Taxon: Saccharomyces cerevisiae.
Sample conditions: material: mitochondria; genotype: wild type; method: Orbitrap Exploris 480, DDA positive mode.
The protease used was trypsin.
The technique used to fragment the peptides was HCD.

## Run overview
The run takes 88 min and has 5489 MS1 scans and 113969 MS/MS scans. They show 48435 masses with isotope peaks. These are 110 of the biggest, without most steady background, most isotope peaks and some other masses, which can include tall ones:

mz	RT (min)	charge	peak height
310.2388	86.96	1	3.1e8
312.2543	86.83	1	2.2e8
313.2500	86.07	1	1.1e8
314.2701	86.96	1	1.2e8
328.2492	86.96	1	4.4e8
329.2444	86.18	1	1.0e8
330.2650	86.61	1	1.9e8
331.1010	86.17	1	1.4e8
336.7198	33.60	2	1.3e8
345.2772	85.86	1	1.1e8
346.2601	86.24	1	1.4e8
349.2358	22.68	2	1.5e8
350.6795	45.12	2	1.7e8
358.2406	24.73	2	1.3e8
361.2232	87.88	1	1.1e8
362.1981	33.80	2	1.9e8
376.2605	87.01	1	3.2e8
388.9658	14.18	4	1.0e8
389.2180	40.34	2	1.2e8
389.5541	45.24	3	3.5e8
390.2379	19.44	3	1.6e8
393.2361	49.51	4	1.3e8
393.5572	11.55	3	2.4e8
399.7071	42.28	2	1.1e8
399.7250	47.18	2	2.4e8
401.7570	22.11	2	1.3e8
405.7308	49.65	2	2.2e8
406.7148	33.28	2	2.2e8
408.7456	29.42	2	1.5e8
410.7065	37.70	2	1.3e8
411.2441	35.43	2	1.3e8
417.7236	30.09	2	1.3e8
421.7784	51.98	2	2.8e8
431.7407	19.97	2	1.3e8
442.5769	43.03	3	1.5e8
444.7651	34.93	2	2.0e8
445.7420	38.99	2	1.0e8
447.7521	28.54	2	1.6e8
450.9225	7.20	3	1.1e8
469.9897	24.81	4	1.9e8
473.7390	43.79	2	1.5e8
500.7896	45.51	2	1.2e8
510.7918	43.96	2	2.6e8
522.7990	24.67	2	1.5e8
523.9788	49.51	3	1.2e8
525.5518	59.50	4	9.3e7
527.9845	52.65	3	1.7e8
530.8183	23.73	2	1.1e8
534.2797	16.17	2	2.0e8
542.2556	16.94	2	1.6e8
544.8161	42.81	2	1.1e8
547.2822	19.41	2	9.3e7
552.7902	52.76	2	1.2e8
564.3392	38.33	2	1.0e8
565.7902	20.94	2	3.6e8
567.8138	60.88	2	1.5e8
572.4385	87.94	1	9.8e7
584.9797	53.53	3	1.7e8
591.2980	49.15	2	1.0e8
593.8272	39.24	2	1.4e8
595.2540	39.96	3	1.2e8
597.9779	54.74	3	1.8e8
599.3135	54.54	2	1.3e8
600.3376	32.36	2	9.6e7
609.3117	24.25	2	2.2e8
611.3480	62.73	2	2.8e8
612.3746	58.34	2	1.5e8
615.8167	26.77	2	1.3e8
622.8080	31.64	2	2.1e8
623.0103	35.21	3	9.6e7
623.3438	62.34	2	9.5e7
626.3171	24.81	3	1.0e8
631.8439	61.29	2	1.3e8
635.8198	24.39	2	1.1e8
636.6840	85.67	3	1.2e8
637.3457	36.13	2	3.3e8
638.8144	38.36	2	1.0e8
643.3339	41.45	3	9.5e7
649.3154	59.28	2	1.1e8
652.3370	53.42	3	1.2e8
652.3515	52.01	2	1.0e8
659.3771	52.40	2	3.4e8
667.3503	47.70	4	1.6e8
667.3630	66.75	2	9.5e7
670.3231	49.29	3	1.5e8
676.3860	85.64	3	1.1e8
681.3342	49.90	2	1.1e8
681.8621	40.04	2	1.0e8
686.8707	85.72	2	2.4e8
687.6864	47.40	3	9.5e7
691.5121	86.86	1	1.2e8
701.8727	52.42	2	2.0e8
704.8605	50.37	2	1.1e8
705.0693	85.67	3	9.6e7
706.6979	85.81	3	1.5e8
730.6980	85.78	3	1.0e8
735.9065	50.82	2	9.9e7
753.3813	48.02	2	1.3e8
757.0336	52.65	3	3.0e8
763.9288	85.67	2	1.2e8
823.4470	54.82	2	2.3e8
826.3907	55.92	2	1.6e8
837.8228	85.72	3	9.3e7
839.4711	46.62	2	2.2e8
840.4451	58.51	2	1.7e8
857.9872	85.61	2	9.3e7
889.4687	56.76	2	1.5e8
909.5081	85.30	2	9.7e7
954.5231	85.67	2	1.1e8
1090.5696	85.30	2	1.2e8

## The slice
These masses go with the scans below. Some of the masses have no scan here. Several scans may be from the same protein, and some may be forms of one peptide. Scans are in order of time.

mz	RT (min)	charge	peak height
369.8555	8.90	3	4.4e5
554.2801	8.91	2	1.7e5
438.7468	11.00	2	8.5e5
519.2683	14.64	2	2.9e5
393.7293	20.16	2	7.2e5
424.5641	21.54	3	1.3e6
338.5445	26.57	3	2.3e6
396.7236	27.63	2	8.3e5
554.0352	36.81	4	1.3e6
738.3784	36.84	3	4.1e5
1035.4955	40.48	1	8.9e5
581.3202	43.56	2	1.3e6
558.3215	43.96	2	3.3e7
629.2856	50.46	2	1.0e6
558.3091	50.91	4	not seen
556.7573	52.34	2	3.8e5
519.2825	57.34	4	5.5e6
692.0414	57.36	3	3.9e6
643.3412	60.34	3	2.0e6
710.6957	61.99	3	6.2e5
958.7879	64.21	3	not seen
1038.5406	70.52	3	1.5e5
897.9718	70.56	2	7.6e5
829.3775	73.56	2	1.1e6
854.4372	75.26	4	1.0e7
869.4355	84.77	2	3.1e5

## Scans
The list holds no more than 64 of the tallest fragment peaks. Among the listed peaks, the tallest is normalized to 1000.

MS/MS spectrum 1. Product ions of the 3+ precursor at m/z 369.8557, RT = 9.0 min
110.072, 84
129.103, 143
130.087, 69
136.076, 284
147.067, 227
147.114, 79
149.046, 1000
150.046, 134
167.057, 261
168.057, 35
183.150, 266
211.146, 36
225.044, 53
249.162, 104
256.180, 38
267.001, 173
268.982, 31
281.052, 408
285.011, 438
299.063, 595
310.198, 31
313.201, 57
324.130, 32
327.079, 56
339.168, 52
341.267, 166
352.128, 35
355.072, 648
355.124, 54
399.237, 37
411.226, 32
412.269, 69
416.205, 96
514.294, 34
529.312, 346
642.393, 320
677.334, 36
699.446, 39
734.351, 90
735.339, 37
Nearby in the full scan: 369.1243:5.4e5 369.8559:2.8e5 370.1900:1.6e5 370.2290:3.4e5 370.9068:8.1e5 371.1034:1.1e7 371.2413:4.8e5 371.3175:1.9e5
Rank 1: IYPGHEYTK
Match probability: 90%
From: Hydroxyacylglutathione hydrolase, mitochondrial (GLO4, Q12320)
What each peak is:
110.072, 84 immonium H
129.103, 143 y1-18
130.087, 69 y1-17
136.076, 284 immonium Y
147.067, 227 ?
147.114, 79 y1
149.046, 1000 ?
150.046, 134 ?
167.057, 261 ?
168.057, 35 ?
183.150, 266 ?
211.146, 36 ?
225.044, 53 ?
249.162, 104 a2
256.180, 38 ?
267.001, 173 ?
268.982, 31 ?
281.052, 408 ?
285.011, 438 ?
299.063, 595 ?
310.198, 31 ?
313.201, 57 ?
324.130, 32 ?
327.079, 56 ?
339.168, 52 y5^2
341.267, 166 ?
352.128, 35 ?
355.072, 648 ?
355.124, 54 ?
399.237, 37 ?
411.226, 32 y3
412.269, 69 ?
416.205, 96 y7^2
514.294, 34 ?
529.312, 346 ?
642.393, 320 ?
677.334, 36 y5
699.446, 39 ?
734.351, 90 y6
735.339, 37 ?

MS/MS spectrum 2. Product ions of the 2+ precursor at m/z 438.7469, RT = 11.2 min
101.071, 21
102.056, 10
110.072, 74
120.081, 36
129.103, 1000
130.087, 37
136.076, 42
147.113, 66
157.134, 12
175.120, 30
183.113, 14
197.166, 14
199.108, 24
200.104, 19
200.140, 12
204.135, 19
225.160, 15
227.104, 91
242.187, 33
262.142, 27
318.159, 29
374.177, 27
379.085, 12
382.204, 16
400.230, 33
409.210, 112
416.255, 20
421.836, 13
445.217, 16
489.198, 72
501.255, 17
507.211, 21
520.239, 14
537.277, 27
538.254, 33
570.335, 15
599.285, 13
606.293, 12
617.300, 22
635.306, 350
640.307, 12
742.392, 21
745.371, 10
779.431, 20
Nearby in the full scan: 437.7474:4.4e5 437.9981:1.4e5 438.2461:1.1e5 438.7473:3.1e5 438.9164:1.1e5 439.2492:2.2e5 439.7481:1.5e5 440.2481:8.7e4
Rank 1: LKPEFDK
Match probability: 99%
From: Peroxiredoxin PRX1, mitochondrial (PRX1, P34227)
What each peak is:
101.071, 21 ?
102.056, 10 immonium E
110.072, 74 ?
120.081, 36 immonium F
129.103, 1000 y1-18
130.087, 37 y1-17
136.076, 42 ?
147.113, 66 y1
157.134, 12 ?
175.120, 30 ?
183.113, 14 ?
197.166, 14 ?
199.108, 24 ?
200.104, 19 ?
200.140, 12 ?
204.135, 19 ?
225.160, 15 b2-17
227.104, 91 ?
242.187, 33 b2
262.142, 27 y2
318.159, 29 y5^2
374.177, 27 ?
379.085, 12 ?
382.204, 16 y6^2
400.230, 33 ?
409.210, 112 y3
416.255, 20 ?
421.836, 13 ?
445.217, 16 ?
489.198, 72 int(PEFD)
501.255, 17 ?
507.211, 21 ?
520.239, 14 y4-18
537.277, 27 ?
538.254, 33 y4
570.335, 15 ?
599.285, 13 ?
606.293, 12 ?
617.300, 22 y5-18
635.306, 350 y5
640.307, 12 ?
742.392, 21 ?
745.371, 10 ?
779.431, 20 ?

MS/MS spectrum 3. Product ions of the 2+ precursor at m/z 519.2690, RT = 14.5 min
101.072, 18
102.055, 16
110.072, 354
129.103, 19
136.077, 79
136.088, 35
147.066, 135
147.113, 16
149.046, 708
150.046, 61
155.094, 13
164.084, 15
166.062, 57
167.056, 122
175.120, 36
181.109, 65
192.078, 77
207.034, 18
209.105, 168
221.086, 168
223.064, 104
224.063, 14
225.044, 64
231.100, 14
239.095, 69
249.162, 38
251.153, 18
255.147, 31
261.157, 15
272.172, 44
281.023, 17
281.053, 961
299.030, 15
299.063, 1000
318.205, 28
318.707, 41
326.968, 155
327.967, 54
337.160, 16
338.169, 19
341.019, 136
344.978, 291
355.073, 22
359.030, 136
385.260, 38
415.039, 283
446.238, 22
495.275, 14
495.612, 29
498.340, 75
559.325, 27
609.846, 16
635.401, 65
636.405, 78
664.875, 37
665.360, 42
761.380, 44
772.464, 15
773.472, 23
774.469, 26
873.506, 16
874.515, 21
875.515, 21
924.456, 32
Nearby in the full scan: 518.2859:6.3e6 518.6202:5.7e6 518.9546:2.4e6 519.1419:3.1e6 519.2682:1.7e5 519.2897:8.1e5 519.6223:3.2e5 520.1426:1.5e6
Rank 1: IYSDIGQNK
Match probability: 90%
From: Hydroxyacylglutathione hydrolase, mitochondrial (GLO4, Q12320)
What each peak is:
101.072, 18 immonium Q
102.055, 16 ?
110.072, 354 ?
129.103, 19 y1-18
136.077, 79 immonium Y
136.088, 35 ?
147.066, 135 ?
147.113, 16 y1
149.046, 708 ?
150.046, 61 ?
155.094, 13 ?
164.084, 15 ?
166.062, 57 ?
167.056, 122 ?
175.120, 36 ?
181.109, 65 ?
192.078, 77 ?
207.034, 18 ?
209.105, 168 ?
221.086, 168 ?
223.064, 104 ?
224.063, 14 ?
225.044, 64 ?
231.100, 14 ?
239.095, 69 ?
249.162, 38 a2
251.153, 18 ?
255.147, 31 ?
261.157, 15 y2
272.172, 44 ?
281.023, 17 ?
281.053, 961 ?
299.030, 15 ?
299.063, 1000 ?
318.205, 28 ?
318.707, 41 ?
326.968, 155 ?
327.967, 54 ?
337.160, 16 ?
338.169, 19 ?
341.019, 136 ?
344.978, 291 ?
355.073, 22 ?
359.030, 136 ?
385.260, 38 ?
415.039, 283 ?
446.238, 22 y4
495.275, 14 ?
495.612, 29 ?
498.340, 75 ?
559.325, 27 y5
609.846, 16 ?
635.401, 65 ?
636.405, 78 ?
664.875, 37 ?
665.360, 42 ?
761.380, 44 y7
772.464, 15 ?
773.472, 23 ?
774.469, 26 ?
873.506, 16 ?
874.515, 21 ?
875.515, 21 ?
924.456, 32 y8
Looks chimeric with: AHQTELTHHLLPR (3+), giving y1 175.120, b2 209.105, y2 272.172, y3 385.260, y4 498.340, y5 635.401, y6 772.464, y7 873.506

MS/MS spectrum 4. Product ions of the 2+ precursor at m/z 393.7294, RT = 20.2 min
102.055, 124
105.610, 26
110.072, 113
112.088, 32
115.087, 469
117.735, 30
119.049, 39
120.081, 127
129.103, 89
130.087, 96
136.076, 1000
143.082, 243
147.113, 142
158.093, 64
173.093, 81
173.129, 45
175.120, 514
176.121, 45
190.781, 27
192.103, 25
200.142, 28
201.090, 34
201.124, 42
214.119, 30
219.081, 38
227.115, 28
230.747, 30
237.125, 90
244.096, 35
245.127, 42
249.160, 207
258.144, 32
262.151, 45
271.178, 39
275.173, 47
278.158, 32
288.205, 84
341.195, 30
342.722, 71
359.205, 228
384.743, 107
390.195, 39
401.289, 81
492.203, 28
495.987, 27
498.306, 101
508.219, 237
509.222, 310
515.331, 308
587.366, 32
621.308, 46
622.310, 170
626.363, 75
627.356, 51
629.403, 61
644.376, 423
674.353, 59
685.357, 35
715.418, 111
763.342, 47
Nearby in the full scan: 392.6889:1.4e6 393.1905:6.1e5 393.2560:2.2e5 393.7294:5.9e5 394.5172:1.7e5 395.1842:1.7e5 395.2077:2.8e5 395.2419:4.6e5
Rank 1: AAENLLR
Match probability: 99%
From: Probable kynurenine--oxoglutarate transaminase BNA3 (BNA3, P47039)
What each peak is:
102.055, 124 immonium E
105.610, 26 ?
110.072, 113 ?
112.088, 32 immonium R-17
115.087, 469 a2
117.735, 30 ?
119.049, 39 ?
120.081, 127 ?
129.103, 89 ?
130.087, 96 ?
136.076, 1000 ?
143.082, 243 b2
147.113, 142 ?
158.093, 64 y1-17
173.093, 81 ?
173.129, 45 ?
175.120, 514 y1
176.121, 45 ?
190.781, 27 ?
192.103, 25 ?
200.142, 28 ?
201.090, 34 ?
201.124, 42 ?
214.119, 30 ?
219.081, 38 ?
227.115, 28 ?
230.747, 30 ?
237.125, 90 ?
244.096, 35 ?
245.127, 42 ?
249.160, 207 ?
258.144, 32 ?
262.151, 45 ?
271.178, 39 y2-17
275.173, 47 ?
278.158, 32 ?
288.205, 84 y2
341.195, 30 ?
342.722, 71 ?
359.205, 228 ?
384.743, 107 ?
390.195, 39 ?
401.289, 81 y3
492.203, 28 ?
495.987, 27 ?
498.306, 101 y4-17
508.219, 237 ?
509.222, 310 ?
515.331, 308 y4
587.366, 32 ?
621.308, 46 ?
622.310, 170 ?
626.363, 75 y5-18
627.356, 51 ?
629.403, 61 ?
644.376, 423 y5
674.353, 59 ?
685.357, 35 ?
715.418, 111 y6
763.342, 47 ?

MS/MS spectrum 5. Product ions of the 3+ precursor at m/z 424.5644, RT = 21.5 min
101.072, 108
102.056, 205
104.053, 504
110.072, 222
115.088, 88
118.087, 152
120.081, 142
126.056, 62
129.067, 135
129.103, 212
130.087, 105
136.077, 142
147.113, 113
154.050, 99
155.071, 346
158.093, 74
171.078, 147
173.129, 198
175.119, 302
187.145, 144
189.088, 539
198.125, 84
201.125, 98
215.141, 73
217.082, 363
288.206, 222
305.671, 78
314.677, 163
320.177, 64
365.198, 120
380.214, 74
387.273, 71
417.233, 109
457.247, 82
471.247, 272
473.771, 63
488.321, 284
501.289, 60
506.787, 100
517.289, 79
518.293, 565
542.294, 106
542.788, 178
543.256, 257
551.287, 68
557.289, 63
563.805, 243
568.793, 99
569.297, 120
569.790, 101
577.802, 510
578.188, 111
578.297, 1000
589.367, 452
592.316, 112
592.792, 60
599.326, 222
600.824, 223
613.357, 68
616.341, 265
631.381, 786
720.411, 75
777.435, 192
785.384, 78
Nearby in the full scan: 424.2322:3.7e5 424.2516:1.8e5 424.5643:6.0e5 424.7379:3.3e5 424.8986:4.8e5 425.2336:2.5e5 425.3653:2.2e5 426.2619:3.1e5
Rank 1: AGREELERVNV
Match probability: 99%
From: Cytochrome b-c1 complex subunit 8, mitochondrial (QCR8, P08525)
What each peak is:
101.072, 108 a2
102.056, 205 immonium E
104.053, 504 ?
110.072, 222 ?
115.088, 88 ?
118.087, 152 y1
120.081, 142 ?
126.056, 62 ?
129.067, 135 b2
129.103, 212 ?
130.087, 105 ?
136.077, 142 ?
147.113, 113 ?
154.050, 99 ?
155.071, 346 ?
158.093, 74 ?
171.078, 147 ?
173.129, 198 ?
175.119, 302 ?
187.145, 144 ?
189.088, 539 ?
198.125, 84 ?
201.125, 98 ?
215.141, 73 ?
217.082, 363 ?
288.206, 222 ?
305.671, 78 ?
314.677, 163 ?
320.177, 64 ?
365.198, 120 ?
380.214, 74 ?
387.273, 71 ?
417.233, 109 ?
457.247, 82 ?
471.247, 272 b8^2
473.771, 63 ?
488.321, 284 ?
501.289, 60 ?
506.787, 100 ?
517.289, 79 ?
518.293, 565 ?
542.294, 106 ?
542.788, 178 ?
543.256, 257 b5
551.287, 68 ?
557.289, 63 ?
563.805, 243 y9-17^2
568.793, 99 b10-18^2
569.297, 120 b10-18^2 iso1
569.790, 101 ?
577.802, 510 b10^2
578.188, 111 ?
578.297, 1000 ?
589.367, 452 ?
592.316, 112 y10-17^2
592.792, 60 ?
599.326, 222 ?
600.824, 223 y10^2
613.357, 68 ?
616.341, 265 y5
631.381, 786 ?
720.411, 75 ?
777.435, 192 ?
785.384, 78 b7

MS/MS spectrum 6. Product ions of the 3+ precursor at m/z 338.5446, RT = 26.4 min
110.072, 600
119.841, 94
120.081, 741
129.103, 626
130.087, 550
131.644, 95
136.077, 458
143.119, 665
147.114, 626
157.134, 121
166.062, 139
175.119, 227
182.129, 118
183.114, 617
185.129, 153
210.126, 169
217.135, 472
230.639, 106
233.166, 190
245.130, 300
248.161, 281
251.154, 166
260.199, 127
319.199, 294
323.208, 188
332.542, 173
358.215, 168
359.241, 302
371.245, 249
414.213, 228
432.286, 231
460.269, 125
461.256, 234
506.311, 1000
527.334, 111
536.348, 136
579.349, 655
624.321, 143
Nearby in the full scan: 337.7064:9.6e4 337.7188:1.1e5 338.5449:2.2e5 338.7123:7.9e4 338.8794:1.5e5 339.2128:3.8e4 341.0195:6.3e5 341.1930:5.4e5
Rank 1: no peptide assigned

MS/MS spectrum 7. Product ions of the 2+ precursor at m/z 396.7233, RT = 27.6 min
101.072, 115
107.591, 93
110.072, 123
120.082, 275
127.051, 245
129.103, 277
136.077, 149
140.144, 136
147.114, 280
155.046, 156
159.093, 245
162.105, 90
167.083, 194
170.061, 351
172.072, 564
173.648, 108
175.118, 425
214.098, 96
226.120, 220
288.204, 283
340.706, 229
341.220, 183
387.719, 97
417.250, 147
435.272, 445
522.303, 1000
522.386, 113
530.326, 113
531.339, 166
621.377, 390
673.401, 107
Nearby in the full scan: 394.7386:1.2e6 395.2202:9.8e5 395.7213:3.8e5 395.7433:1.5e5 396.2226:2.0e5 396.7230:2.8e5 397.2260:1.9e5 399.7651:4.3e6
Rank 1: GNVSFIR
Match probability: 98%
From: Hydroxyacylglutathione hydrolase, mitochondrial (GLO4, Q12320)
What each peak is:
101.072, 115 ?
107.591, 93 ?
110.072, 123 ?
120.082, 275 immonium F
127.051, 245 ?
129.103, 277 ?
136.077, 149 ?
140.144, 136 ?
147.114, 280 ?
155.046, 156 b2-17
159.093, 245 ?
162.105, 90 ?
167.083, 194 ?
170.061, 351 ?
172.072, 564 b2
173.648, 108 ?
175.118, 425 y1
214.098, 96 ?
226.120, 220 ?
288.204, 283 y2
340.706, 229 ?
341.220, 183 ?
387.719, 97 p-18^2
417.250, 147 ?
435.272, 445 y3
522.303, 1000 y4
522.386, 113 ?
530.326, 113 ?
531.339, 166 ?
621.377, 390 y5
673.401, 107 ?

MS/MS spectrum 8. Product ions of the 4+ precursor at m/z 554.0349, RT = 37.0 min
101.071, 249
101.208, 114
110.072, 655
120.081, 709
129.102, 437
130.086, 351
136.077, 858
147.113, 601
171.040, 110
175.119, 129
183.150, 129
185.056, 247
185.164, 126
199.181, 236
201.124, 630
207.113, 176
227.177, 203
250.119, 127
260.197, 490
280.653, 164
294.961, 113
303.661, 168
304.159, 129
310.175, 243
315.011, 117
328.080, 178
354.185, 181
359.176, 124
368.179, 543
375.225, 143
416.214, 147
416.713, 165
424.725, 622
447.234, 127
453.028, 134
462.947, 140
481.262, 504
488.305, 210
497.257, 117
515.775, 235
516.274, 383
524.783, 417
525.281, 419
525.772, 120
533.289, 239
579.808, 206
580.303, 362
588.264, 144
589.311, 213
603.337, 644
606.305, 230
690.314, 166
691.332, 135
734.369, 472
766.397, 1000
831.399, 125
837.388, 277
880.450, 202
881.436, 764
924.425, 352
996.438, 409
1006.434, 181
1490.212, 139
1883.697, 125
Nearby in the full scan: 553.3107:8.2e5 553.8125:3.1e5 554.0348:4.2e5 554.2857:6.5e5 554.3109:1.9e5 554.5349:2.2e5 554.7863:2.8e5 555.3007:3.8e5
Rank 1: QRPSHELLSQLSFDQHYK
Match probability: 99%
From: [Pyruvate dehydrogenase (acetyl-transferring)] kinase 1, mitochondrial (PKP1, P40530)
What each peak is:
101.071, 249 a1
101.208, 114 ?
110.072, 655 immonium H
120.081, 709 immonium F
129.102, 437 y1-18
130.086, 351 y1-17
136.077, 858 immonium Y
147.113, 601 y1
171.040, 110 ?
175.119, 129 ?
183.150, 129 ?
185.056, 247 ?
185.164, 126 ?
199.181, 236 int(LL-28)
201.124, 630 int(LS)
207.113, 176 ?
227.177, 203 int(LL)
250.119, 127 ?
260.197, 490 ?
280.653, 164 ?
294.961, 113 ?
303.661, 168 b5^2
304.159, 129 ?
310.175, 243 y2
315.011, 117 ?
328.080, 178 ?
354.185, 181 ?
359.176, 124 b6-18^2
368.179, 543 b6^2
375.225, 143 ?
416.214, 147 b7-17^2
416.713, 165 ?
424.725, 622 b7^2
447.234, 127 y3
453.028, 134 ?
462.947, 140 ?
481.262, 504 b8^2
488.305, 210 ?
497.257, 117 ?
515.775, 235 b9-18^2
516.274, 383 b9-17^2
524.783, 417 b9^2
525.281, 419 b9^2 iso1
525.772, 120 ?
533.289, 239 ?
579.808, 206 b10-18^2
580.303, 362 b10-17^2
588.264, 144 ?
589.311, 213 ?
603.337, 644 ?
606.305, 230 b5
690.314, 166 y5
691.332, 135 ?
734.369, 472 ?
766.397, 1000 ?
831.399, 125 b7-17
837.388, 277 y6
880.450, 202 ?
881.436, 764 ?
924.425, 352 y7
996.438, 409 ?
1006.434, 181 ?
1490.212, 139 ?
1883.697, 125 ?

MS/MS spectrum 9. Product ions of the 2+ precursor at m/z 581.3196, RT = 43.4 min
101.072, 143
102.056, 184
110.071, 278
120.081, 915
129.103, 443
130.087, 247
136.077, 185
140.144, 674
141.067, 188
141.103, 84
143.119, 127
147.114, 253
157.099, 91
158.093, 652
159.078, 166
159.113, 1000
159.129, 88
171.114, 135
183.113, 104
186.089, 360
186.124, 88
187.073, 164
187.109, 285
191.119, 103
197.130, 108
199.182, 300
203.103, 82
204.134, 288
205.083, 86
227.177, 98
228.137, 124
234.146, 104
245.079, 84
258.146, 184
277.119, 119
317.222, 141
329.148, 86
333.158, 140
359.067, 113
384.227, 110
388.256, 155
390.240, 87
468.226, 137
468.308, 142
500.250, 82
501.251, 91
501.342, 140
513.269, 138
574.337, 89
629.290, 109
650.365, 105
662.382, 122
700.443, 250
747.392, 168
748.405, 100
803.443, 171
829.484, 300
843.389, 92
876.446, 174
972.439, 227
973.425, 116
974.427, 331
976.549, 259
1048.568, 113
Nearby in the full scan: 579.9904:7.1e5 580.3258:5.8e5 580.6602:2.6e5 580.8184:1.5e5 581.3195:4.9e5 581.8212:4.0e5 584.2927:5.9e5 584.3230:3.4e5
Rank 1: NAFEAQIALGK
Match probability: 99%
From: [Pyruvate dehydrogenase (acetyl-transferring)] kinase 1, mitochondrial (PKP1, P40530)
What each peak is:
101.072, 143 immonium Q
102.056, 184 immonium E
110.071, 278 ?
120.081, 915 immonium F
129.103, 443 y1-18
130.087, 247 y1-17
136.077, 185 ?
140.144, 674 ?
141.067, 188 ?
141.103, 84 ?
143.119, 127 ?
147.114, 253 y1
157.099, 91 ?
158.093, 652 a2
159.078, 166 ?
159.113, 1000 ?
159.129, 88 ?
171.114, 135 ?
183.113, 104 ?
186.089, 360 b2
186.124, 88 y2-18
187.073, 164 ?
187.109, 285 y2-17
191.119, 103 ?
197.130, 108 ?
199.182, 300 ?
203.103, 82 ?
204.134, 288 y2
205.083, 86 ?
227.177, 98 ?
228.137, 124 ?
234.146, 104 ?
245.079, 84 ?
258.146, 184 ?
277.119, 119 ?
317.222, 141 y3
329.148, 86 int(EAQ)
333.158, 140 b3
359.067, 113 ?
384.227, 110 int(AQIA)
388.256, 155 y4
390.240, 87 ?
468.226, 137 ?
468.308, 142 ?
500.250, 82 ?
501.251, 91 ?
501.342, 140 y5
513.269, 138 ?
574.337, 89 ?
629.290, 109 ?
650.365, 105 ?
662.382, 122 ?
700.443, 250 y7
747.392, 168 ?
748.405, 100 ?
803.443, 171 ?
829.484, 300 y8
843.389, 92 ?
876.446, 174 ?
972.439, 227 ?
973.425, 116 ?
974.427, 331 ?
976.549, 259 y9
1048.568, 113 ?

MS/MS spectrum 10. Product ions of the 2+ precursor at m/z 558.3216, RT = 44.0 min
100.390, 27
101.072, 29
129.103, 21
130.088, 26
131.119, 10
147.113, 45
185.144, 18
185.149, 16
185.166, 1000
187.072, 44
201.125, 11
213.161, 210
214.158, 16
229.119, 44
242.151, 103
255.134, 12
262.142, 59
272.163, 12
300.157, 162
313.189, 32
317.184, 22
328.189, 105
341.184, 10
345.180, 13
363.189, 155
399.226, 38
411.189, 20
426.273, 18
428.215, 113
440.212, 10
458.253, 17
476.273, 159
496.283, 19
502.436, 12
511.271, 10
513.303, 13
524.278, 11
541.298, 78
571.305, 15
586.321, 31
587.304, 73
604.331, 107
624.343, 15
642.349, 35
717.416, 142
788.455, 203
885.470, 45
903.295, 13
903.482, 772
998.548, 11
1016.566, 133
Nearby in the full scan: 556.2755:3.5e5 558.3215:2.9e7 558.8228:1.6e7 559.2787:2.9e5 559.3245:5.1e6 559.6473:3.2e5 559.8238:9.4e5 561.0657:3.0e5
Rank 1: VIDALQLTDK
Match probability: 99%
From: Peroxiredoxin PRX1, mitochondrial (PRX1, P34227)
What each peak is:
100.390, 27 ?
101.072, 29 immonium Q
129.103, 21 y1-18
130.088, 26 y1-17
131.119, 10 ?
147.113, 45 y1
185.144, 18 ?
185.149, 16 ?
185.166, 1000 a2
187.072, 44 int(DA)
201.125, 11 int(ID-28)
213.161, 210 b2
214.158, 16 int(LQ-28)
229.119, 44 int(ID)
242.151, 103 int(LQ)
255.134, 12 ?
262.142, 59 y2
272.163, 12 ?
300.157, 162 int(IDA)
313.189, 32 int(ALQ)
317.184, 22 ?
328.189, 105 b3
341.184, 10 ?
345.180, 13 y3-18
363.189, 155 y3
399.226, 38 b4
411.189, 20 ?
426.273, 18 int(ALQL)
428.215, 113 int(DALQ)
440.212, 10 ?
458.253, 17 ?
476.273, 159 y4
496.283, 19 ?
502.436, 12 ?
511.271, 10 ?
513.303, 13 ?
524.278, 11 ?
541.298, 78 ?
571.305, 15 ?
586.321, 31 y5-18
587.304, 73 y5-17
604.331, 107 y5
624.343, 15 ?
642.349, 35 ?
717.416, 142 y6
788.455, 203 y7
885.470, 45 y8-18
903.295, 13 ?
903.482, 772 y8
998.548, 11 y9-18
1016.566, 133 y9

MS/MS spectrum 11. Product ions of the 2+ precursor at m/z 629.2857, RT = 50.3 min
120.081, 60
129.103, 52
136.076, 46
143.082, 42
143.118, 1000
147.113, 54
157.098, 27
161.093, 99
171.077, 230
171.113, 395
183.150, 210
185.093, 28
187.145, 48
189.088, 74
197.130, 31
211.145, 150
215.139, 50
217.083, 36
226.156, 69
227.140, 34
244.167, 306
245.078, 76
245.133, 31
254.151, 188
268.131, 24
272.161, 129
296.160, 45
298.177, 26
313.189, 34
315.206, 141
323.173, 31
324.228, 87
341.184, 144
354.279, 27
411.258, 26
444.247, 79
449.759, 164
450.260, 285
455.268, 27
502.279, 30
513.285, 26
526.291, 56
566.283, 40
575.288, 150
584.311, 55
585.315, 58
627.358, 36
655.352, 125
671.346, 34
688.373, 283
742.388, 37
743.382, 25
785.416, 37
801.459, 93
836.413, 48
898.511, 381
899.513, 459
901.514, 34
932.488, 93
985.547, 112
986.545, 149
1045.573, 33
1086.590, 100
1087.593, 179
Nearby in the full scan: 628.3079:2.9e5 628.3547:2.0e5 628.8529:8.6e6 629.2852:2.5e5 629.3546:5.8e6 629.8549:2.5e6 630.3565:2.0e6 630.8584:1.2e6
Rank 1: DELGYNPFM[+15.9949]R
Match probability: 60%
From: Hydroxyacylglutathione hydrolase, mitochondrial (GLO4, Q12320), if the peptide is right
What each peak is:
120.081, 60 immonium F
129.103, 52 ?
136.076, 46 immonium Y
143.082, 42 ?
143.118, 1000 ?
147.113, 54 ?
157.098, 27 ?
161.093, 99 ?
171.077, 230 ?
171.113, 395 ?
183.150, 210 ?
185.093, 28 ?
187.145, 48 ?
189.088, 74 ?
197.130, 31 ?
211.145, 150 ?
215.139, 50 ?
217.083, 36 a2
226.156, 69 ?
227.140, 34 ?
244.167, 306 ?
245.078, 76 b2
245.133, 31 ?
254.151, 188 ?
268.131, 24 ?
272.161, 129 ?
296.160, 45 ?
298.177, 26 ?
313.189, 34 ?
315.206, 141 ?
323.173, 31 ?
324.228, 87 ?
341.184, 144 ?
354.279, 27 ?
411.258, 26 ?
444.247, 79 ?
449.759, 164 ?
450.260, 285 ?
455.268, 27 ?
502.279, 30 y4-64
513.285, 26 ?
526.291, 56 ?
566.283, 40 y4
575.288, 150 ?
584.311, 55 ?
585.315, 58 ?
627.358, 36 ?
655.352, 125 ?
671.346, 34 ?
688.373, 283 ?
742.388, 37 ?
743.382, 25 ?
785.416, 37 ?
801.459, 93 ?
836.413, 48 ?
898.511, 381 ?
899.513, 459 ?
901.514, 34 ?
932.488, 93 ?
985.547, 112 ?
986.545, 149 ?
1045.573, 33 ?
1086.590, 100 ?
1087.593, 179 ?
Looks chimeric with: GITSPILMEAPK (2+), giving y1 147.113, b2 171.113, y2 244.167, b3 272.161, y4 444.247, y5 575.288, y6 688.373, y7 801.459, y8 898.511, y10 1086.590

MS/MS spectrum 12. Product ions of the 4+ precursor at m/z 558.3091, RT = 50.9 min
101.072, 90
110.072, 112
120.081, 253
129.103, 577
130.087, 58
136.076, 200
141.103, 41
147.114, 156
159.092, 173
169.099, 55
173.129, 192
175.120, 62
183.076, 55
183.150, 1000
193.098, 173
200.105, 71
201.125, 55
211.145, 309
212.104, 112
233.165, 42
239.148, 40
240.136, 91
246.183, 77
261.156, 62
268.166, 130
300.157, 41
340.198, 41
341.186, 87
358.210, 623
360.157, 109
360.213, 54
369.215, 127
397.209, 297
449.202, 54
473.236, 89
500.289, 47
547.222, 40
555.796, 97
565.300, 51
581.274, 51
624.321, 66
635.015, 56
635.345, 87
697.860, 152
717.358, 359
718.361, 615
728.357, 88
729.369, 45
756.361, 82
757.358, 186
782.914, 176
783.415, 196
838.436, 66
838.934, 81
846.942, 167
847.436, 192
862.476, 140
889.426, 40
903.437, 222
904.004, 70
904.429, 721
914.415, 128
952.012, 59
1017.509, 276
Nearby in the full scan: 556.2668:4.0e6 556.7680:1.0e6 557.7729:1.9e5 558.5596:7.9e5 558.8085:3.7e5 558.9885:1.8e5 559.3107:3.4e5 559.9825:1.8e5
Rank 1: AQKPLQGIFHNAVFNSFRR
Match probability: 90%
From: Cytochrome b-c1 complex subunit 8, mitochondrial (QCR8, P08525)
What each peak is:
101.072, 90 immonium Q
110.072, 112 immonium H
120.081, 253 immonium F
129.103, 577 ?
130.087, 58 ?
136.076, 200 ?
141.103, 41 ?
147.114, 156 ?
159.092, 173 ?
169.099, 55 ?
173.129, 192 ?
175.120, 62 y1
183.076, 55 b2-17
183.150, 1000 ?
193.098, 173 ?
200.105, 71 b2
201.125, 55 ?
211.145, 309 ?
212.104, 112 ?
233.165, 42 ?
239.148, 40 ?
240.136, 91 ?
246.183, 77 ?
261.156, 62 b5-17^2
268.166, 130 ?
300.157, 41 ?
340.198, 41 ?
341.186, 87 ?
358.210, 623 ?
360.157, 109 ?
360.213, 54 ?
369.215, 127 ?
397.209, 297 ?
449.202, 54 ?
473.236, 89 ?
500.289, 47 ?
547.222, 40 ?
555.796, 97 y9^2
565.300, 51 ?
581.274, 51 ?
624.321, 66 y10^2
635.015, 56 y16^3
635.345, 87 y16^3 iso1
697.860, 152 y11^2
717.358, 359 ?
718.361, 615 ?
728.357, 88 ?
729.369, 45 ?
756.361, 82 ?
757.358, 186 ?
782.914, 176 y13^2
783.415, 196 y13^2 iso1
838.436, 66 y14-17^2
838.934, 81 y14-17^2 iso1
846.942, 167 y14^2
847.436, 192 y14^2 iso1
862.476, 140 ?
889.426, 40 ?
903.437, 222 ?
904.004, 70 ?
904.429, 721 ?
914.415, 128 ?
952.012, 59 y16^2
1017.509, 276 ?

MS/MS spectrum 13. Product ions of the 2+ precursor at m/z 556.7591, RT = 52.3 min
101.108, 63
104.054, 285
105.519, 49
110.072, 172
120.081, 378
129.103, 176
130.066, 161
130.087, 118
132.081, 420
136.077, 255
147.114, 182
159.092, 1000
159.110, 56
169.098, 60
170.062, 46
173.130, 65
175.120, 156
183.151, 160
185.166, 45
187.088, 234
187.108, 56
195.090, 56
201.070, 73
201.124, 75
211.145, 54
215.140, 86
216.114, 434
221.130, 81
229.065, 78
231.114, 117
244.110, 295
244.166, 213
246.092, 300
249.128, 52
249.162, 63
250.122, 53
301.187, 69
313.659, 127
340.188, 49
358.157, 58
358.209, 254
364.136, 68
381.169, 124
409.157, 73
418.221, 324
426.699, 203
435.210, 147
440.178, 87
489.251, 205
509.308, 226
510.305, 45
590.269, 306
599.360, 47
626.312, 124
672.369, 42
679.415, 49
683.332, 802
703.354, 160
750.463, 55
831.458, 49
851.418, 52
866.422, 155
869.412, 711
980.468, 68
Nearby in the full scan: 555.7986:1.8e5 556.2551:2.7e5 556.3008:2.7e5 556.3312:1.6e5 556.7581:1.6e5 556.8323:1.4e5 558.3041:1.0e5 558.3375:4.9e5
Rank 1: GWWGHMGGPK
Match probability: 99%
From: Cytochrome b-c1 complex subunit 8, mitochondrial (QCR8, P08525)
What each peak is:
101.108, 63 immonium K
104.054, 285 immonium M
105.519, 49 ?
110.072, 172 immonium H
120.081, 378 ?
129.103, 176 y1-18
130.066, 161 ?
130.087, 118 y1-17
132.081, 420 ?
136.077, 255 ?
147.114, 182 y1
159.092, 1000 immonium W
159.110, 56 ?
169.098, 60 ?
170.062, 46 ?
173.130, 65 ?
175.120, 156 ?
183.151, 160 ?
185.166, 45 ?
187.088, 234 ?
187.108, 56 ?
195.090, 56 int(GH)
201.070, 73 ?
201.124, 75 ?
211.145, 54 ?
215.140, 86 ?
216.114, 434 a2
221.130, 81 ?
229.065, 78 ?
231.114, 117 ?
244.110, 295 b2
244.166, 213 y2
246.092, 300 int(MGG)
249.128, 52 ?
249.162, 63 ?
250.122, 53 ?
301.187, 69 y3
313.659, 127 y6^2
340.188, 49 ?
358.157, 58 ?
358.209, 254 y4
364.136, 68 ?
381.169, 124 int(WGH)
409.157, 73 ?
418.221, 324 ?
426.699, 203 y8-17^2
435.210, 147 y8^2
440.178, 87 ?
489.251, 205 y5
509.308, 226 ?
510.305, 45 ?
590.269, 306 ?
599.360, 47 ?
626.312, 124 y6
672.369, 42 ?
679.415, 49 ?
683.332, 802 y7
703.354, 160 ?
750.463, 55 ?
831.458, 49 ?
851.418, 52 ?
866.422, 155 ?
869.412, 711 y8
980.468, 68 ?

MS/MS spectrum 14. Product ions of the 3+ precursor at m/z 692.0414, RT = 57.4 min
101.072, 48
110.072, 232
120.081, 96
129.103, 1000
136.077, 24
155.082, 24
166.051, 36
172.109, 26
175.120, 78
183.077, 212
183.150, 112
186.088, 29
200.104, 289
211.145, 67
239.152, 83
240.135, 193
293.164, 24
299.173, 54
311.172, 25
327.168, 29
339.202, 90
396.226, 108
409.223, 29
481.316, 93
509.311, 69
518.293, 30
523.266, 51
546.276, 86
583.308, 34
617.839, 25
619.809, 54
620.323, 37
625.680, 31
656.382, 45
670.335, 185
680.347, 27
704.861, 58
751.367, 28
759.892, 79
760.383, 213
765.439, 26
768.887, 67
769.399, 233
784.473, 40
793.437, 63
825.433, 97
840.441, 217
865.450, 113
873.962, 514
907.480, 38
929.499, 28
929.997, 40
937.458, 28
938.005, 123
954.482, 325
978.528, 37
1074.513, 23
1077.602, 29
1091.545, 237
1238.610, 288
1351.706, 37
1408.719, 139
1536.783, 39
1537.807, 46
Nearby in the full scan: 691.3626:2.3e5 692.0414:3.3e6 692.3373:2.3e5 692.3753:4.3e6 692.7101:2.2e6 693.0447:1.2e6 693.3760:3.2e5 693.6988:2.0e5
Compared with scan 12, this peptide measures about 156.10 Da lighter. Recurring here: that scan's b2 and y1. Shifted by that mass, divided by the ion's charge: that scan's y10^2 to 546.276 (y9^2 here), y11^2 to 619.809 (y10^2 here), y13^2 to 704.861 (y12^2 here), y14^2 to 768.887 (y13^2 here), y16^2 to 873.962 (y15^2 here).
Rank 1: AQKPLQGIFHNAVFNSFR
Match probability: 99%
From: Cytochrome b-c1 complex subunit 8, mitochondrial (QCR8, P08525)
What each peak is:
101.072, 48 immonium Q
110.072, 232 immonium H
120.081, 96 immonium F
129.103, 1000 ?
136.077, 24 ?
155.082, 24 ?
166.051, 36 ?
172.109, 26 a2
175.120, 78 y1
183.077, 212 b2-17
183.150, 112 int(PL-28)
186.088, 29 int(QG)
200.104, 289 b2
211.145, 67 int(PL)
239.152, 83 ?
240.135, 193 ?
293.164, 24 ?
299.173, 54 int(LQG)
311.172, 25 b3-17
327.168, 29 ?
339.202, 90 int(PLQ)
396.226, 108 int(PLQG)
409.223, 29 y3
481.316, 93 ?
509.311, 69 int(PLQGI)
518.293, 30 ?
523.266, 51 y4
546.276, 86 y9^2
583.308, 34 ?
617.839, 25 b11^2
619.809, 54 y10^2
620.323, 37 ?
625.680, 31 y16^3
656.382, 45 int(PLQGIF)
670.335, 185 y5
680.347, 27 ?
704.861, 58 y12^2
751.367, 28 ?
759.892, 79 y13-18^2
760.383, 213 y13-17^2
765.439, 26 ?
768.887, 67 y13^2
769.399, 233 y6
784.473, 40 ?
793.437, 63 ?
825.433, 97 y14^2
840.441, 217 y7
865.450, 113 y15-17^2
873.962, 514 y15^2
907.480, 38 ?
929.499, 28 y16-17^2
929.997, 40 y16-17^2 iso1
937.458, 28 y8-17
938.005, 123 y16^2
954.482, 325 y8
978.528, 37 ?
1074.513, 23 y9-17
1077.602, 29 ?
1091.545, 237 y9
1238.610, 288 y10
1351.706, 37 y11
1408.719, 139 y12
1536.783, 39 y13
1537.807, 46 ?

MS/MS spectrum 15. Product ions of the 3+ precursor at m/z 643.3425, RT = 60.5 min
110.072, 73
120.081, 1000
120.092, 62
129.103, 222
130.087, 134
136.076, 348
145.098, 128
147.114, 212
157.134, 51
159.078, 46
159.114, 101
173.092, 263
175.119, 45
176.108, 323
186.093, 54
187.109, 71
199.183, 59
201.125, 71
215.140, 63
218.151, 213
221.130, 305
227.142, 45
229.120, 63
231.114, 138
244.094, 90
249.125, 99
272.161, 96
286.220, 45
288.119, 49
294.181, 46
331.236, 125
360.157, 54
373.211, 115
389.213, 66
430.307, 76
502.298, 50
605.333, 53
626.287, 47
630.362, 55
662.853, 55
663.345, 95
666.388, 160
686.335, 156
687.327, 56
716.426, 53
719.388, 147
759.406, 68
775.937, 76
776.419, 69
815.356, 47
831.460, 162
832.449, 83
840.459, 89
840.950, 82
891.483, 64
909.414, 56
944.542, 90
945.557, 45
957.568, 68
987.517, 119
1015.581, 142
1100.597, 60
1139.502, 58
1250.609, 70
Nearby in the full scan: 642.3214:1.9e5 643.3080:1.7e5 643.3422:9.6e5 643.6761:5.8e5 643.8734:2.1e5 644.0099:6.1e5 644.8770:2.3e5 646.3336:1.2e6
Rank 1: FTELLDDHEDAIVVLAK
Match probability: 99%
From: [Pyruvate dehydrogenase (acetyl-transferring)] kinase 1, mitochondrial (PKP1, P40530)
What each peak is:
110.072, 73 immonium H
120.081, 1000 immonium F
120.092, 62 ?
129.103, 222 y1-18
130.087, 134 y1-17
136.076, 348 ?
145.098, 128 ?
147.114, 212 y1
157.134, 51 ?
159.078, 46 ?
159.114, 101 ?
173.092, 263 ?
175.119, 45 ?
176.108, 323 ?
186.093, 54 ?
187.109, 71 ?
199.183, 59 ?
201.125, 71 y2-17
215.140, 63 ?
218.151, 213 y2
221.130, 305 a2
227.142, 45 ?
229.120, 63 int(LD)
231.114, 138 b2-18
244.094, 90 ?
249.125, 99 b2
272.161, 96 ?
286.220, 45 ?
288.119, 49 ?
294.181, 46 ?
331.236, 125 y3
360.157, 54 b3-18
373.211, 115 ?
389.213, 66 ?
430.307, 76 y4
502.298, 50 ?
605.333, 53 y11^2
626.287, 47 ?
630.362, 55 ?
662.853, 55 y12^2
663.345, 95 ?
666.388, 160 ?
686.335, 156 ?
687.327, 56 ?
716.426, 53 ?
719.388, 147 y13^2
759.406, 68 ?
775.937, 76 y14^2
776.419, 69 ?
815.356, 47 ?
831.460, 162 y15-18^2
832.449, 83 ?
840.459, 89 y15^2
840.950, 82 ?
891.483, 64 ?
909.414, 56 ?
944.542, 90 ?
945.557, 45 ?
957.568, 68 y9
987.517, 119 ?
1015.581, 142 ?
1100.597, 60 ?
1139.502, 58 ?
1250.609, 70 ?

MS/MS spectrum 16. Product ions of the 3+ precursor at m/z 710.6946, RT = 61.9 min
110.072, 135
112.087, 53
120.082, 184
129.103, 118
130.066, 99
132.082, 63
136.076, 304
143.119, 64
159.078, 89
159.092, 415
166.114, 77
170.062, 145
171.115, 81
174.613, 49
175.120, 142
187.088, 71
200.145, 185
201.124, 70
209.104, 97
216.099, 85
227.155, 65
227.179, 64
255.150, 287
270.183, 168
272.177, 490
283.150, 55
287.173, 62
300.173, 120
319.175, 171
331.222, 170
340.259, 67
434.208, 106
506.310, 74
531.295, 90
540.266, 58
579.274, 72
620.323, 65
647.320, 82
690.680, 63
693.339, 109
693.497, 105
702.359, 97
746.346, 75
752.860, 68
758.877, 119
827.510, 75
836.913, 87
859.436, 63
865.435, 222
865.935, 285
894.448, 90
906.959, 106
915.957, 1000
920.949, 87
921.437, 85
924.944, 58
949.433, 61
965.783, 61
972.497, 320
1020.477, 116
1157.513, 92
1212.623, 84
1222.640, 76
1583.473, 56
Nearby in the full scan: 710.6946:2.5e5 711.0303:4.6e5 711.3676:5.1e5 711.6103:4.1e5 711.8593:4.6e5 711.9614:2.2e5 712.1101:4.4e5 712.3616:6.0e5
Rank 1: WLTGGVNYSYLLSTEDRR
Match probability: 90%
From: Hydroxyacylglutathione hydrolase, mitochondrial (GLO4, Q12320)
What each peak is:
110.072, 135 ?
112.087, 53 immonium R-17
120.082, 184 ?
129.103, 118 ?
130.066, 99 ?
132.082, 63 ?
136.076, 304 immonium Y
143.119, 64 ?
159.078, 89 int(TG)
159.092, 415 immonium W
166.114, 77 y2^2
170.062, 145 ?
171.115, 81 ?
174.613, 49 ?
175.120, 142 y1
187.088, 71 ?
200.145, 185 ?
201.124, 70 int(LS)
209.104, 97 ?
216.099, 85 int(TGG)
227.155, 65 ?
227.179, 64 ?
255.150, 287 ?
270.183, 168 ?
272.177, 490 a2
283.150, 55 ?
287.173, 62 ?
300.173, 120 b2
319.175, 171 ?
331.222, 170 y2
340.259, 67 ?
434.208, 106 int(GVNY)
506.310, 74 ?
531.295, 90 ?
540.266, 58 ?
579.274, 72 ?
620.323, 65 y10^2
647.320, 82 ?
690.680, 63 ?
693.339, 109 y11-17^2
693.497, 105 ?
702.359, 97 ?
746.346, 75 y6-17
752.860, 68 ?
758.877, 119 y12^2
827.510, 75 ?
836.913, 87 y14^2
859.436, 63 y7-17
865.435, 222 y15^2
865.935, 285 y15^2 iso1
894.448, 90 ?
906.959, 106 y16-18^2
915.957, 1000 y16^2
920.949, 87 ?
921.437, 85 ?
924.944, 58 ?
949.433, 61 ?
965.783, 61 ?
972.497, 320 y17^2
1020.477, 116 ?
1157.513, 92 ?
1212.623, 84 ?
1222.640, 76 ?
1583.473, 56 ?

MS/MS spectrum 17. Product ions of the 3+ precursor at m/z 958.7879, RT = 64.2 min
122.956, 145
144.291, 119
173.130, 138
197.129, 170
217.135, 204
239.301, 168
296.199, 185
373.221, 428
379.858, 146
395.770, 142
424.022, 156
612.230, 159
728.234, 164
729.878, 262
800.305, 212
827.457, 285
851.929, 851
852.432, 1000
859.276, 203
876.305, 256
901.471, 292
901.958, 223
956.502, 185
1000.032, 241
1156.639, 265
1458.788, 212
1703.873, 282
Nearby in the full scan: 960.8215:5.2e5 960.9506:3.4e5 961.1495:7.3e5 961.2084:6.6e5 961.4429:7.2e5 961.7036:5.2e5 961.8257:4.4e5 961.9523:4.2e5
Rank 1: unknown

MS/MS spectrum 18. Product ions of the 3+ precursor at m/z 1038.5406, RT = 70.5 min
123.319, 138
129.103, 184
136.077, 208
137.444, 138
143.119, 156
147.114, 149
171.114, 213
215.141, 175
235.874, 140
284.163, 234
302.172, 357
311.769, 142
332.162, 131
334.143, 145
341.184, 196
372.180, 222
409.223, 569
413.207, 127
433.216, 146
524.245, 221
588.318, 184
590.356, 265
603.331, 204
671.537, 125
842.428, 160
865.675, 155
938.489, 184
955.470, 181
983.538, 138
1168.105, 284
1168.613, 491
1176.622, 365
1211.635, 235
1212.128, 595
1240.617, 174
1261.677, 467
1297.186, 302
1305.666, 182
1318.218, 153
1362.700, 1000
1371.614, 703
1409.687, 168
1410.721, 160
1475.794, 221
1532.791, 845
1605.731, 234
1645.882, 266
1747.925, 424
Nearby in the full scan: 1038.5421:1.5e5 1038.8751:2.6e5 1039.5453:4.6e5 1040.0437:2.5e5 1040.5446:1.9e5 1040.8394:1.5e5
Rank 1: GITSYAVSPYAQKPLQGIFHNAVFN[+0.9840]SFR
Match probability: 85%
From: Cytochrome b-c1 complex subunit 8, mitochondrial (QCR8, P08525)
What each peak is:
123.319, 138 ?
129.103, 184 ?
136.077, 208 immonium Y
137.444, 138 ?
143.119, 156 a2
147.114, 149 ?
171.114, 213 b2
215.141, 175 ?
235.874, 140 ?
284.163, 234 int(VSP)
302.172, 357 int(ITS)
311.769, 142 ?
332.162, 131 int(PYA)
334.143, 145 ?
341.184, 196 b4-18
372.180, 222 ?
409.223, 569 y3
413.207, 127 ?
433.216, 146 ?
524.245, 221 y4
588.318, 184 int(PYAQK)
590.356, 265 ?
603.331, 204 ?
671.537, 125 ?
842.428, 160 ?
865.675, 155 ?
938.489, 184 y16^2
955.470, 181 y8
983.538, 138 ?
1168.105, 284 y20^2
1168.613, 491 y20^2 iso1
1176.622, 365 ?
1211.635, 235 y21^2
1212.128, 595 y21^2 iso1
1240.617, 174 ?
1261.677, 467 ?
1297.186, 302 ?
1305.666, 182 ?
1318.218, 153 ?
1362.700, 1000 ?
1371.614, 703 ?
1409.687, 168 y12
1410.721, 160 ?
1475.794, 221 ?
1532.791, 845 ?
1605.731, 234 ?
1645.882, 266 ?
1747.925, 424 y15

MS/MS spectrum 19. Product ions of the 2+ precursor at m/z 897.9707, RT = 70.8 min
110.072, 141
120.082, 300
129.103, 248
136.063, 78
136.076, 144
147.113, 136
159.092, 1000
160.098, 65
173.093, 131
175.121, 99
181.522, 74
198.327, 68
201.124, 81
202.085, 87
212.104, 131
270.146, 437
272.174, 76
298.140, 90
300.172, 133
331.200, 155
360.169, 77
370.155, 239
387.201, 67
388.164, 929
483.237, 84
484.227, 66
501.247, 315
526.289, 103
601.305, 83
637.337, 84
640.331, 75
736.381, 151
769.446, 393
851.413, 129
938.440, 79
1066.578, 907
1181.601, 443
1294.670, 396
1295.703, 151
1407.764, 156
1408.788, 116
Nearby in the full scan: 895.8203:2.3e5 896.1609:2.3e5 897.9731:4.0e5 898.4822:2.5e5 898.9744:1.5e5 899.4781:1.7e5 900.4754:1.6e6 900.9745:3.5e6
Rank 1: NSWLIDPAEPLEVSPK
Match probability: 99%
From: Hydroxyacylglutathione hydrolase, mitochondrial (GLO4, Q12320)
What each peak is:
110.072, 141 ?
120.082, 300 ?
129.103, 248 y1-18
136.063, 78 ?
136.076, 144 ?
147.113, 136 y1
159.092, 1000 immonium W
160.098, 65 immonium W iso1
173.093, 131 ?
175.121, 99 ?
181.522, 74 ?
198.327, 68 ?
201.124, 81 ?
202.085, 87 b2
212.104, 131 ?
270.146, 437 ?
272.174, 76 int(WL-28)
298.140, 90 int(PAE)
300.172, 133 int(WL)
331.200, 155 y3
360.169, 77 a3
370.155, 239 b3-18
387.201, 67 int(SWL)
388.164, 929 b3
483.237, 84 b4-18
484.227, 66 b4-17
501.247, 315 b4
526.289, 103 int(PLEVS)
601.305, 83 ?
637.337, 84 ?
640.331, 75 ?
736.381, 151 ?
769.446, 393 y7
851.413, 129 ?
938.440, 79 ?
1066.578, 907 y10
1181.601, 443 y11
1294.670, 396 y12
1295.703, 151 ?
1407.764, 156 y13
1408.788, 116 ?

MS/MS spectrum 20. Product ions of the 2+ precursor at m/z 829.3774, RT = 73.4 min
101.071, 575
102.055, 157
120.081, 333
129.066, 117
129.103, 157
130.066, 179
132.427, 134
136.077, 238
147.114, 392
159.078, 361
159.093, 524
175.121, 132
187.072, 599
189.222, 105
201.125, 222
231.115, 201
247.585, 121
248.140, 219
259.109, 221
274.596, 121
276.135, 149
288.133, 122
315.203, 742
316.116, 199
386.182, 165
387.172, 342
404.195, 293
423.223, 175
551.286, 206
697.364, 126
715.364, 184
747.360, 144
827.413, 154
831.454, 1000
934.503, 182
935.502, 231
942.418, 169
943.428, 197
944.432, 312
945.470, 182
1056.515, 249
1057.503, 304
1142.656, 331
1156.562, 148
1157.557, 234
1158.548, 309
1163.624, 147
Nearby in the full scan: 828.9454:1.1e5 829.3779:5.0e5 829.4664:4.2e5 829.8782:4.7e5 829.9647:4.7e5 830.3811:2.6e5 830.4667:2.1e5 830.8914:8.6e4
Rank 1: GEEWTIDFEQFEK
Match probability: 99%
From: Probable kynurenine--oxoglutarate transaminase BNA3 (BNA3, P47039)
What each peak is:
101.071, 575 immonium Q
102.055, 157 immonium E
120.081, 333 immonium F
129.066, 117 ?
129.103, 157 y1-18
130.066, 179 ?
132.427, 134 ?
136.077, 238 ?
147.114, 392 y1
159.078, 361 a2
159.093, 524 immonium W
175.121, 132 ?
187.072, 599 b2
189.222, 105 ?
201.125, 222 ?
231.115, 201 ?
247.585, 121 ?
248.140, 219 ?
259.109, 221 ?
274.596, 121 ?
276.135, 149 ?
288.133, 122 ?
315.203, 742 ?
316.116, 199 b3
386.182, 165 ?
387.172, 342 ?
404.195, 293 ?
423.223, 175 y3
551.286, 206 y4
697.364, 126 ?
715.364, 184 ?
747.360, 144 ?
827.413, 154 ?
831.454, 1000 ?
934.503, 182 ?
935.502, 231 ?
942.418, 169 y7
943.428, 197 y7 iso1
944.432, 312 ?
945.470, 182 ?
1056.515, 249 ?
1057.503, 304 ?
1142.656, 331 ?
1156.562, 148 y9
1157.557, 234 ?
1158.548, 309 ?
1163.624, 147 ?

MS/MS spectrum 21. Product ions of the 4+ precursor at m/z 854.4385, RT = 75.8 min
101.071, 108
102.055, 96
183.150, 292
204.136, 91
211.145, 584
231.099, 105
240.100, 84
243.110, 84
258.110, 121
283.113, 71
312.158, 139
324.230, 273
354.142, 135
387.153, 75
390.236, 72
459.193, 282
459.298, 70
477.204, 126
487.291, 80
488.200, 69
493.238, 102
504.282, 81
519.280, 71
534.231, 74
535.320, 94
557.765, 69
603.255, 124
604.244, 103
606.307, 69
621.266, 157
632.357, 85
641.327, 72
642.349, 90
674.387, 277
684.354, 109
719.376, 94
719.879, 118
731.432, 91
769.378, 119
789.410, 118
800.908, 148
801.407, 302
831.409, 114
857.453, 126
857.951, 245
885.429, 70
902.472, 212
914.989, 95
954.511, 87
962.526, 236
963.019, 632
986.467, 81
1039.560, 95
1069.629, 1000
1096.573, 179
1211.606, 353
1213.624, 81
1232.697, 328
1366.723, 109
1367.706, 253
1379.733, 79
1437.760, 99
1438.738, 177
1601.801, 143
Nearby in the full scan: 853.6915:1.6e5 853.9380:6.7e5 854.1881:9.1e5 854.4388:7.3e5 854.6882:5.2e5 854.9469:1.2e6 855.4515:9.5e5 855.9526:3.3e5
Rank 1: TDLYSINIPLVESLSDDTKVYYAPIWENR
Match probability: 60%
From: Probable tubulin--tyrosine ligase PBY1 (PBY1, P38254), if the peptide is right
What each peak is:
101.071, 108 ?
102.055, 96 immonium E
183.150, 292 ?
204.136, 91 ?
211.145, 584 ?
231.099, 105 ?
240.100, 84 ?
243.110, 84 ?
258.110, 121 ?
283.113, 71 ?
312.158, 139 b3-18
324.230, 273 ?
354.142, 135 ?
387.153, 75 ?
390.236, 72 ?
459.193, 282 ?
459.298, 70 ?
477.204, 126 ?
487.291, 80 ?
488.200, 69 ?
493.238, 102 b4
504.282, 81 ?
519.280, 71 ?
534.231, 74 ?
535.320, 94 ?
557.765, 69 ?
603.255, 124 ?
604.244, 103 ?
606.307, 69 y9^2
621.266, 157 ?
632.357, 85 ?
641.327, 72 ?
642.349, 90 ?
674.387, 277 ?
684.354, 109 ?
719.376, 94 ?
719.879, 118 y11^2
731.432, 91 ?
769.378, 119 ?
789.410, 118 ?
800.908, 148 ?
801.407, 302 ?
831.409, 114 ?
857.453, 126 ?
857.951, 245 ?
885.429, 70 y14^2
902.472, 212 b8-18
914.989, 95 ?
954.511, 87 ?
962.526, 236 ?
963.019, 632 ?
986.467, 81 ?
1039.560, 95 ?
1069.629, 1000 ?
1096.573, 179 ?
1211.606, 353 y9
1213.624, 81 ?
1232.697, 328 ?
1366.723, 109 ?
1367.706, 253 ?
1379.733, 79 ?
1437.760, 99 ?
1438.738, 177 y11
1601.801, 143 ?
Looks chimeric with: ESIM[+15.9949]YPLQVIESVGK (2+), giving y2 204.136, y4 390.236, b4 477.204, y5 519.280, y10 1069.629, y11 1232.697, y12 1379.733

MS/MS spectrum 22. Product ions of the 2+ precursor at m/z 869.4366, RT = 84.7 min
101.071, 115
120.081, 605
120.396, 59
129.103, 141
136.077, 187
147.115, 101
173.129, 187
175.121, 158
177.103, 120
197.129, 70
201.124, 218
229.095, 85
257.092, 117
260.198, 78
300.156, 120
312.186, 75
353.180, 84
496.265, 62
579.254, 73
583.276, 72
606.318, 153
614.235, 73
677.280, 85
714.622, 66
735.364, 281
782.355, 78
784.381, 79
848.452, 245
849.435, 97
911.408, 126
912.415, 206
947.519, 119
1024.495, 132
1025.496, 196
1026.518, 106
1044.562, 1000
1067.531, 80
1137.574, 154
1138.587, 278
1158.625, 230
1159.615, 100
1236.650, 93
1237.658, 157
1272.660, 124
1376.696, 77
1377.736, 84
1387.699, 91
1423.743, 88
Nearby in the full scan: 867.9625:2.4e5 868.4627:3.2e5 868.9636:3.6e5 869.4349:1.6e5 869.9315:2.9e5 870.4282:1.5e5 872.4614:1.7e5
Rank 1: GFFNNNPVIEFFHR
Match probability: 99%
From: Uncharacterized protein YBL039W-B (YBL039W-B, P0C268)
What each peak is:
101.071, 115 ?
120.081, 605 immonium F
120.396, 59 ?
129.103, 141 ?
136.077, 187 ?
147.115, 101 ?
173.129, 187 ?
175.121, 158 y1
177.103, 120 a2
197.129, 70 int(PV)
201.124, 218 ?
229.095, 85 int(NN)
257.092, 117 ?
260.198, 78 ?
300.156, 120 ?
312.186, 75 y2
353.180, 84 ?
496.265, 62 ?
579.254, 73 ?
583.276, 72 ?
606.318, 153 y4
614.235, 73 ?
677.280, 85 b6-17
714.622, 66 ?
735.364, 281 y5
782.355, 78 ?
784.381, 79 ?
848.452, 245 y6
849.435, 97 ?
911.408, 126 ?
912.415, 206 ?
947.519, 119 y7
1024.495, 132 ?
1025.496, 196 ?
1026.518, 106 ?
1044.562, 1000 y8
1067.531, 80 ?
1137.574, 154 ?
1138.587, 278 ?
1158.625, 230 y9
1159.615, 100 ?
1236.650, 93 ?
1237.658, 157 ?
1272.660, 124 y10
1376.696, 77 ?
1377.736, 84 ?
1387.699, 91 ?
1423.743, 88 ?

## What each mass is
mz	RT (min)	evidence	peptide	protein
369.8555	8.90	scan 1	IYPGHEYTK	GLO4
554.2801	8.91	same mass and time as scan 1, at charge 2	IYPGHEYTK	GLO4
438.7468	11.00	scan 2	LKPEFDK	PRX1
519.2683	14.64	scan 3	IYSDIGQNK	GLO4
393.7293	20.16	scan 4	AAENLLR	BNA3
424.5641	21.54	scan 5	AGREELERVNV	QCR8
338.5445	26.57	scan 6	no label	-
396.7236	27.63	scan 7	GNVSFIR	GLO4
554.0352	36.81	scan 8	QRPSHELLSQLSFDQHYK	PKP1
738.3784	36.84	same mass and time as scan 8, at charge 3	QRPSHELLSQLSFDQHYK	PKP1
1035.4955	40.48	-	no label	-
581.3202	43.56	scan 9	NAFEAQIALGK	PKP1
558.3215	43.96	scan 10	VIDALQLTDK	PRX1
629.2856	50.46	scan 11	DELGYNPFM[+15.9949]R (uncertain)	GLO4, if the peptide is right
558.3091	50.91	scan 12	AQKPLQGIFHNAVFNSFRR	QCR8
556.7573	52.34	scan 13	GWWGHMGGPK	QCR8
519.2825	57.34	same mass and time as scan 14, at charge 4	AQKPLQGIFHNAVFNSFR	QCR8
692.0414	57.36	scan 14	AQKPLQGIFHNAVFNSFR	QCR8
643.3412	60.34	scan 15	FTELLDDHEDAIVVLAK	PKP1
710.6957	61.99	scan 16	WLTGGVNYSYLLSTEDRR	GLO4
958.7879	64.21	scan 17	no label	-
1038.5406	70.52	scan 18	GITSYAVSPYAQKPLQGIFHNAVFN[+0.9840]SFR	QCR8
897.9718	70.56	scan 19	NSWLIDPAEPLEVSPK	GLO4
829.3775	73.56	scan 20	GEEWTIDFEQFEK	BNA3
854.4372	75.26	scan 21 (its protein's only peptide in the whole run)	TDLYSINIPLVESLSDDTKVYYAPIWENR (uncertain)	PBY1, if the peptide is right (rests on one peptide)
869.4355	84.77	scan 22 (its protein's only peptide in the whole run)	GFFNNNPVIEFFHR	YBL039W-B (rests on one peptide)

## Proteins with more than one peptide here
- Scans 1, 3, 7, 16 and 19: 5 peptides of Hydroxyacylglutathione hydrolase, mitochondrial (GLO4, Q12320). These scans cover residues 20-53, 194-209 and 212-220 of its 285 residues. Scan 11 may belong here too.
- Scans 2 and 10: 2 peptides of Peroxiredoxin PRX1, mitochondrial (PRX1, P34227). These scans cover residues 101-107 and 206-215 of its 261 residues.
- Scans 4 and 20: 2 peptides of Probable kynurenine--oxoglutarate transaminase BNA3 (BNA3, P47039). These scans cover residues 181-193 and 414-420 of its 444 residues.
- Scans 5, 12, 13, 14 and 18: 5 peptides of Cytochrome b-c1 complex subunit 8, mitochondrial (QCR8, P08525). These scans cover residues 11-20, 23-51 and 84-94 of its 94 residues.
- Scans 8, 9 and 15: 3 peptides of [Pyruvate dehydrogenase (acetyl-transferring)] kinase 1, mitochondrial (PKP1, P40530). These scans cover residues 19-36, 141-157 and 271-281 of its 394 residues.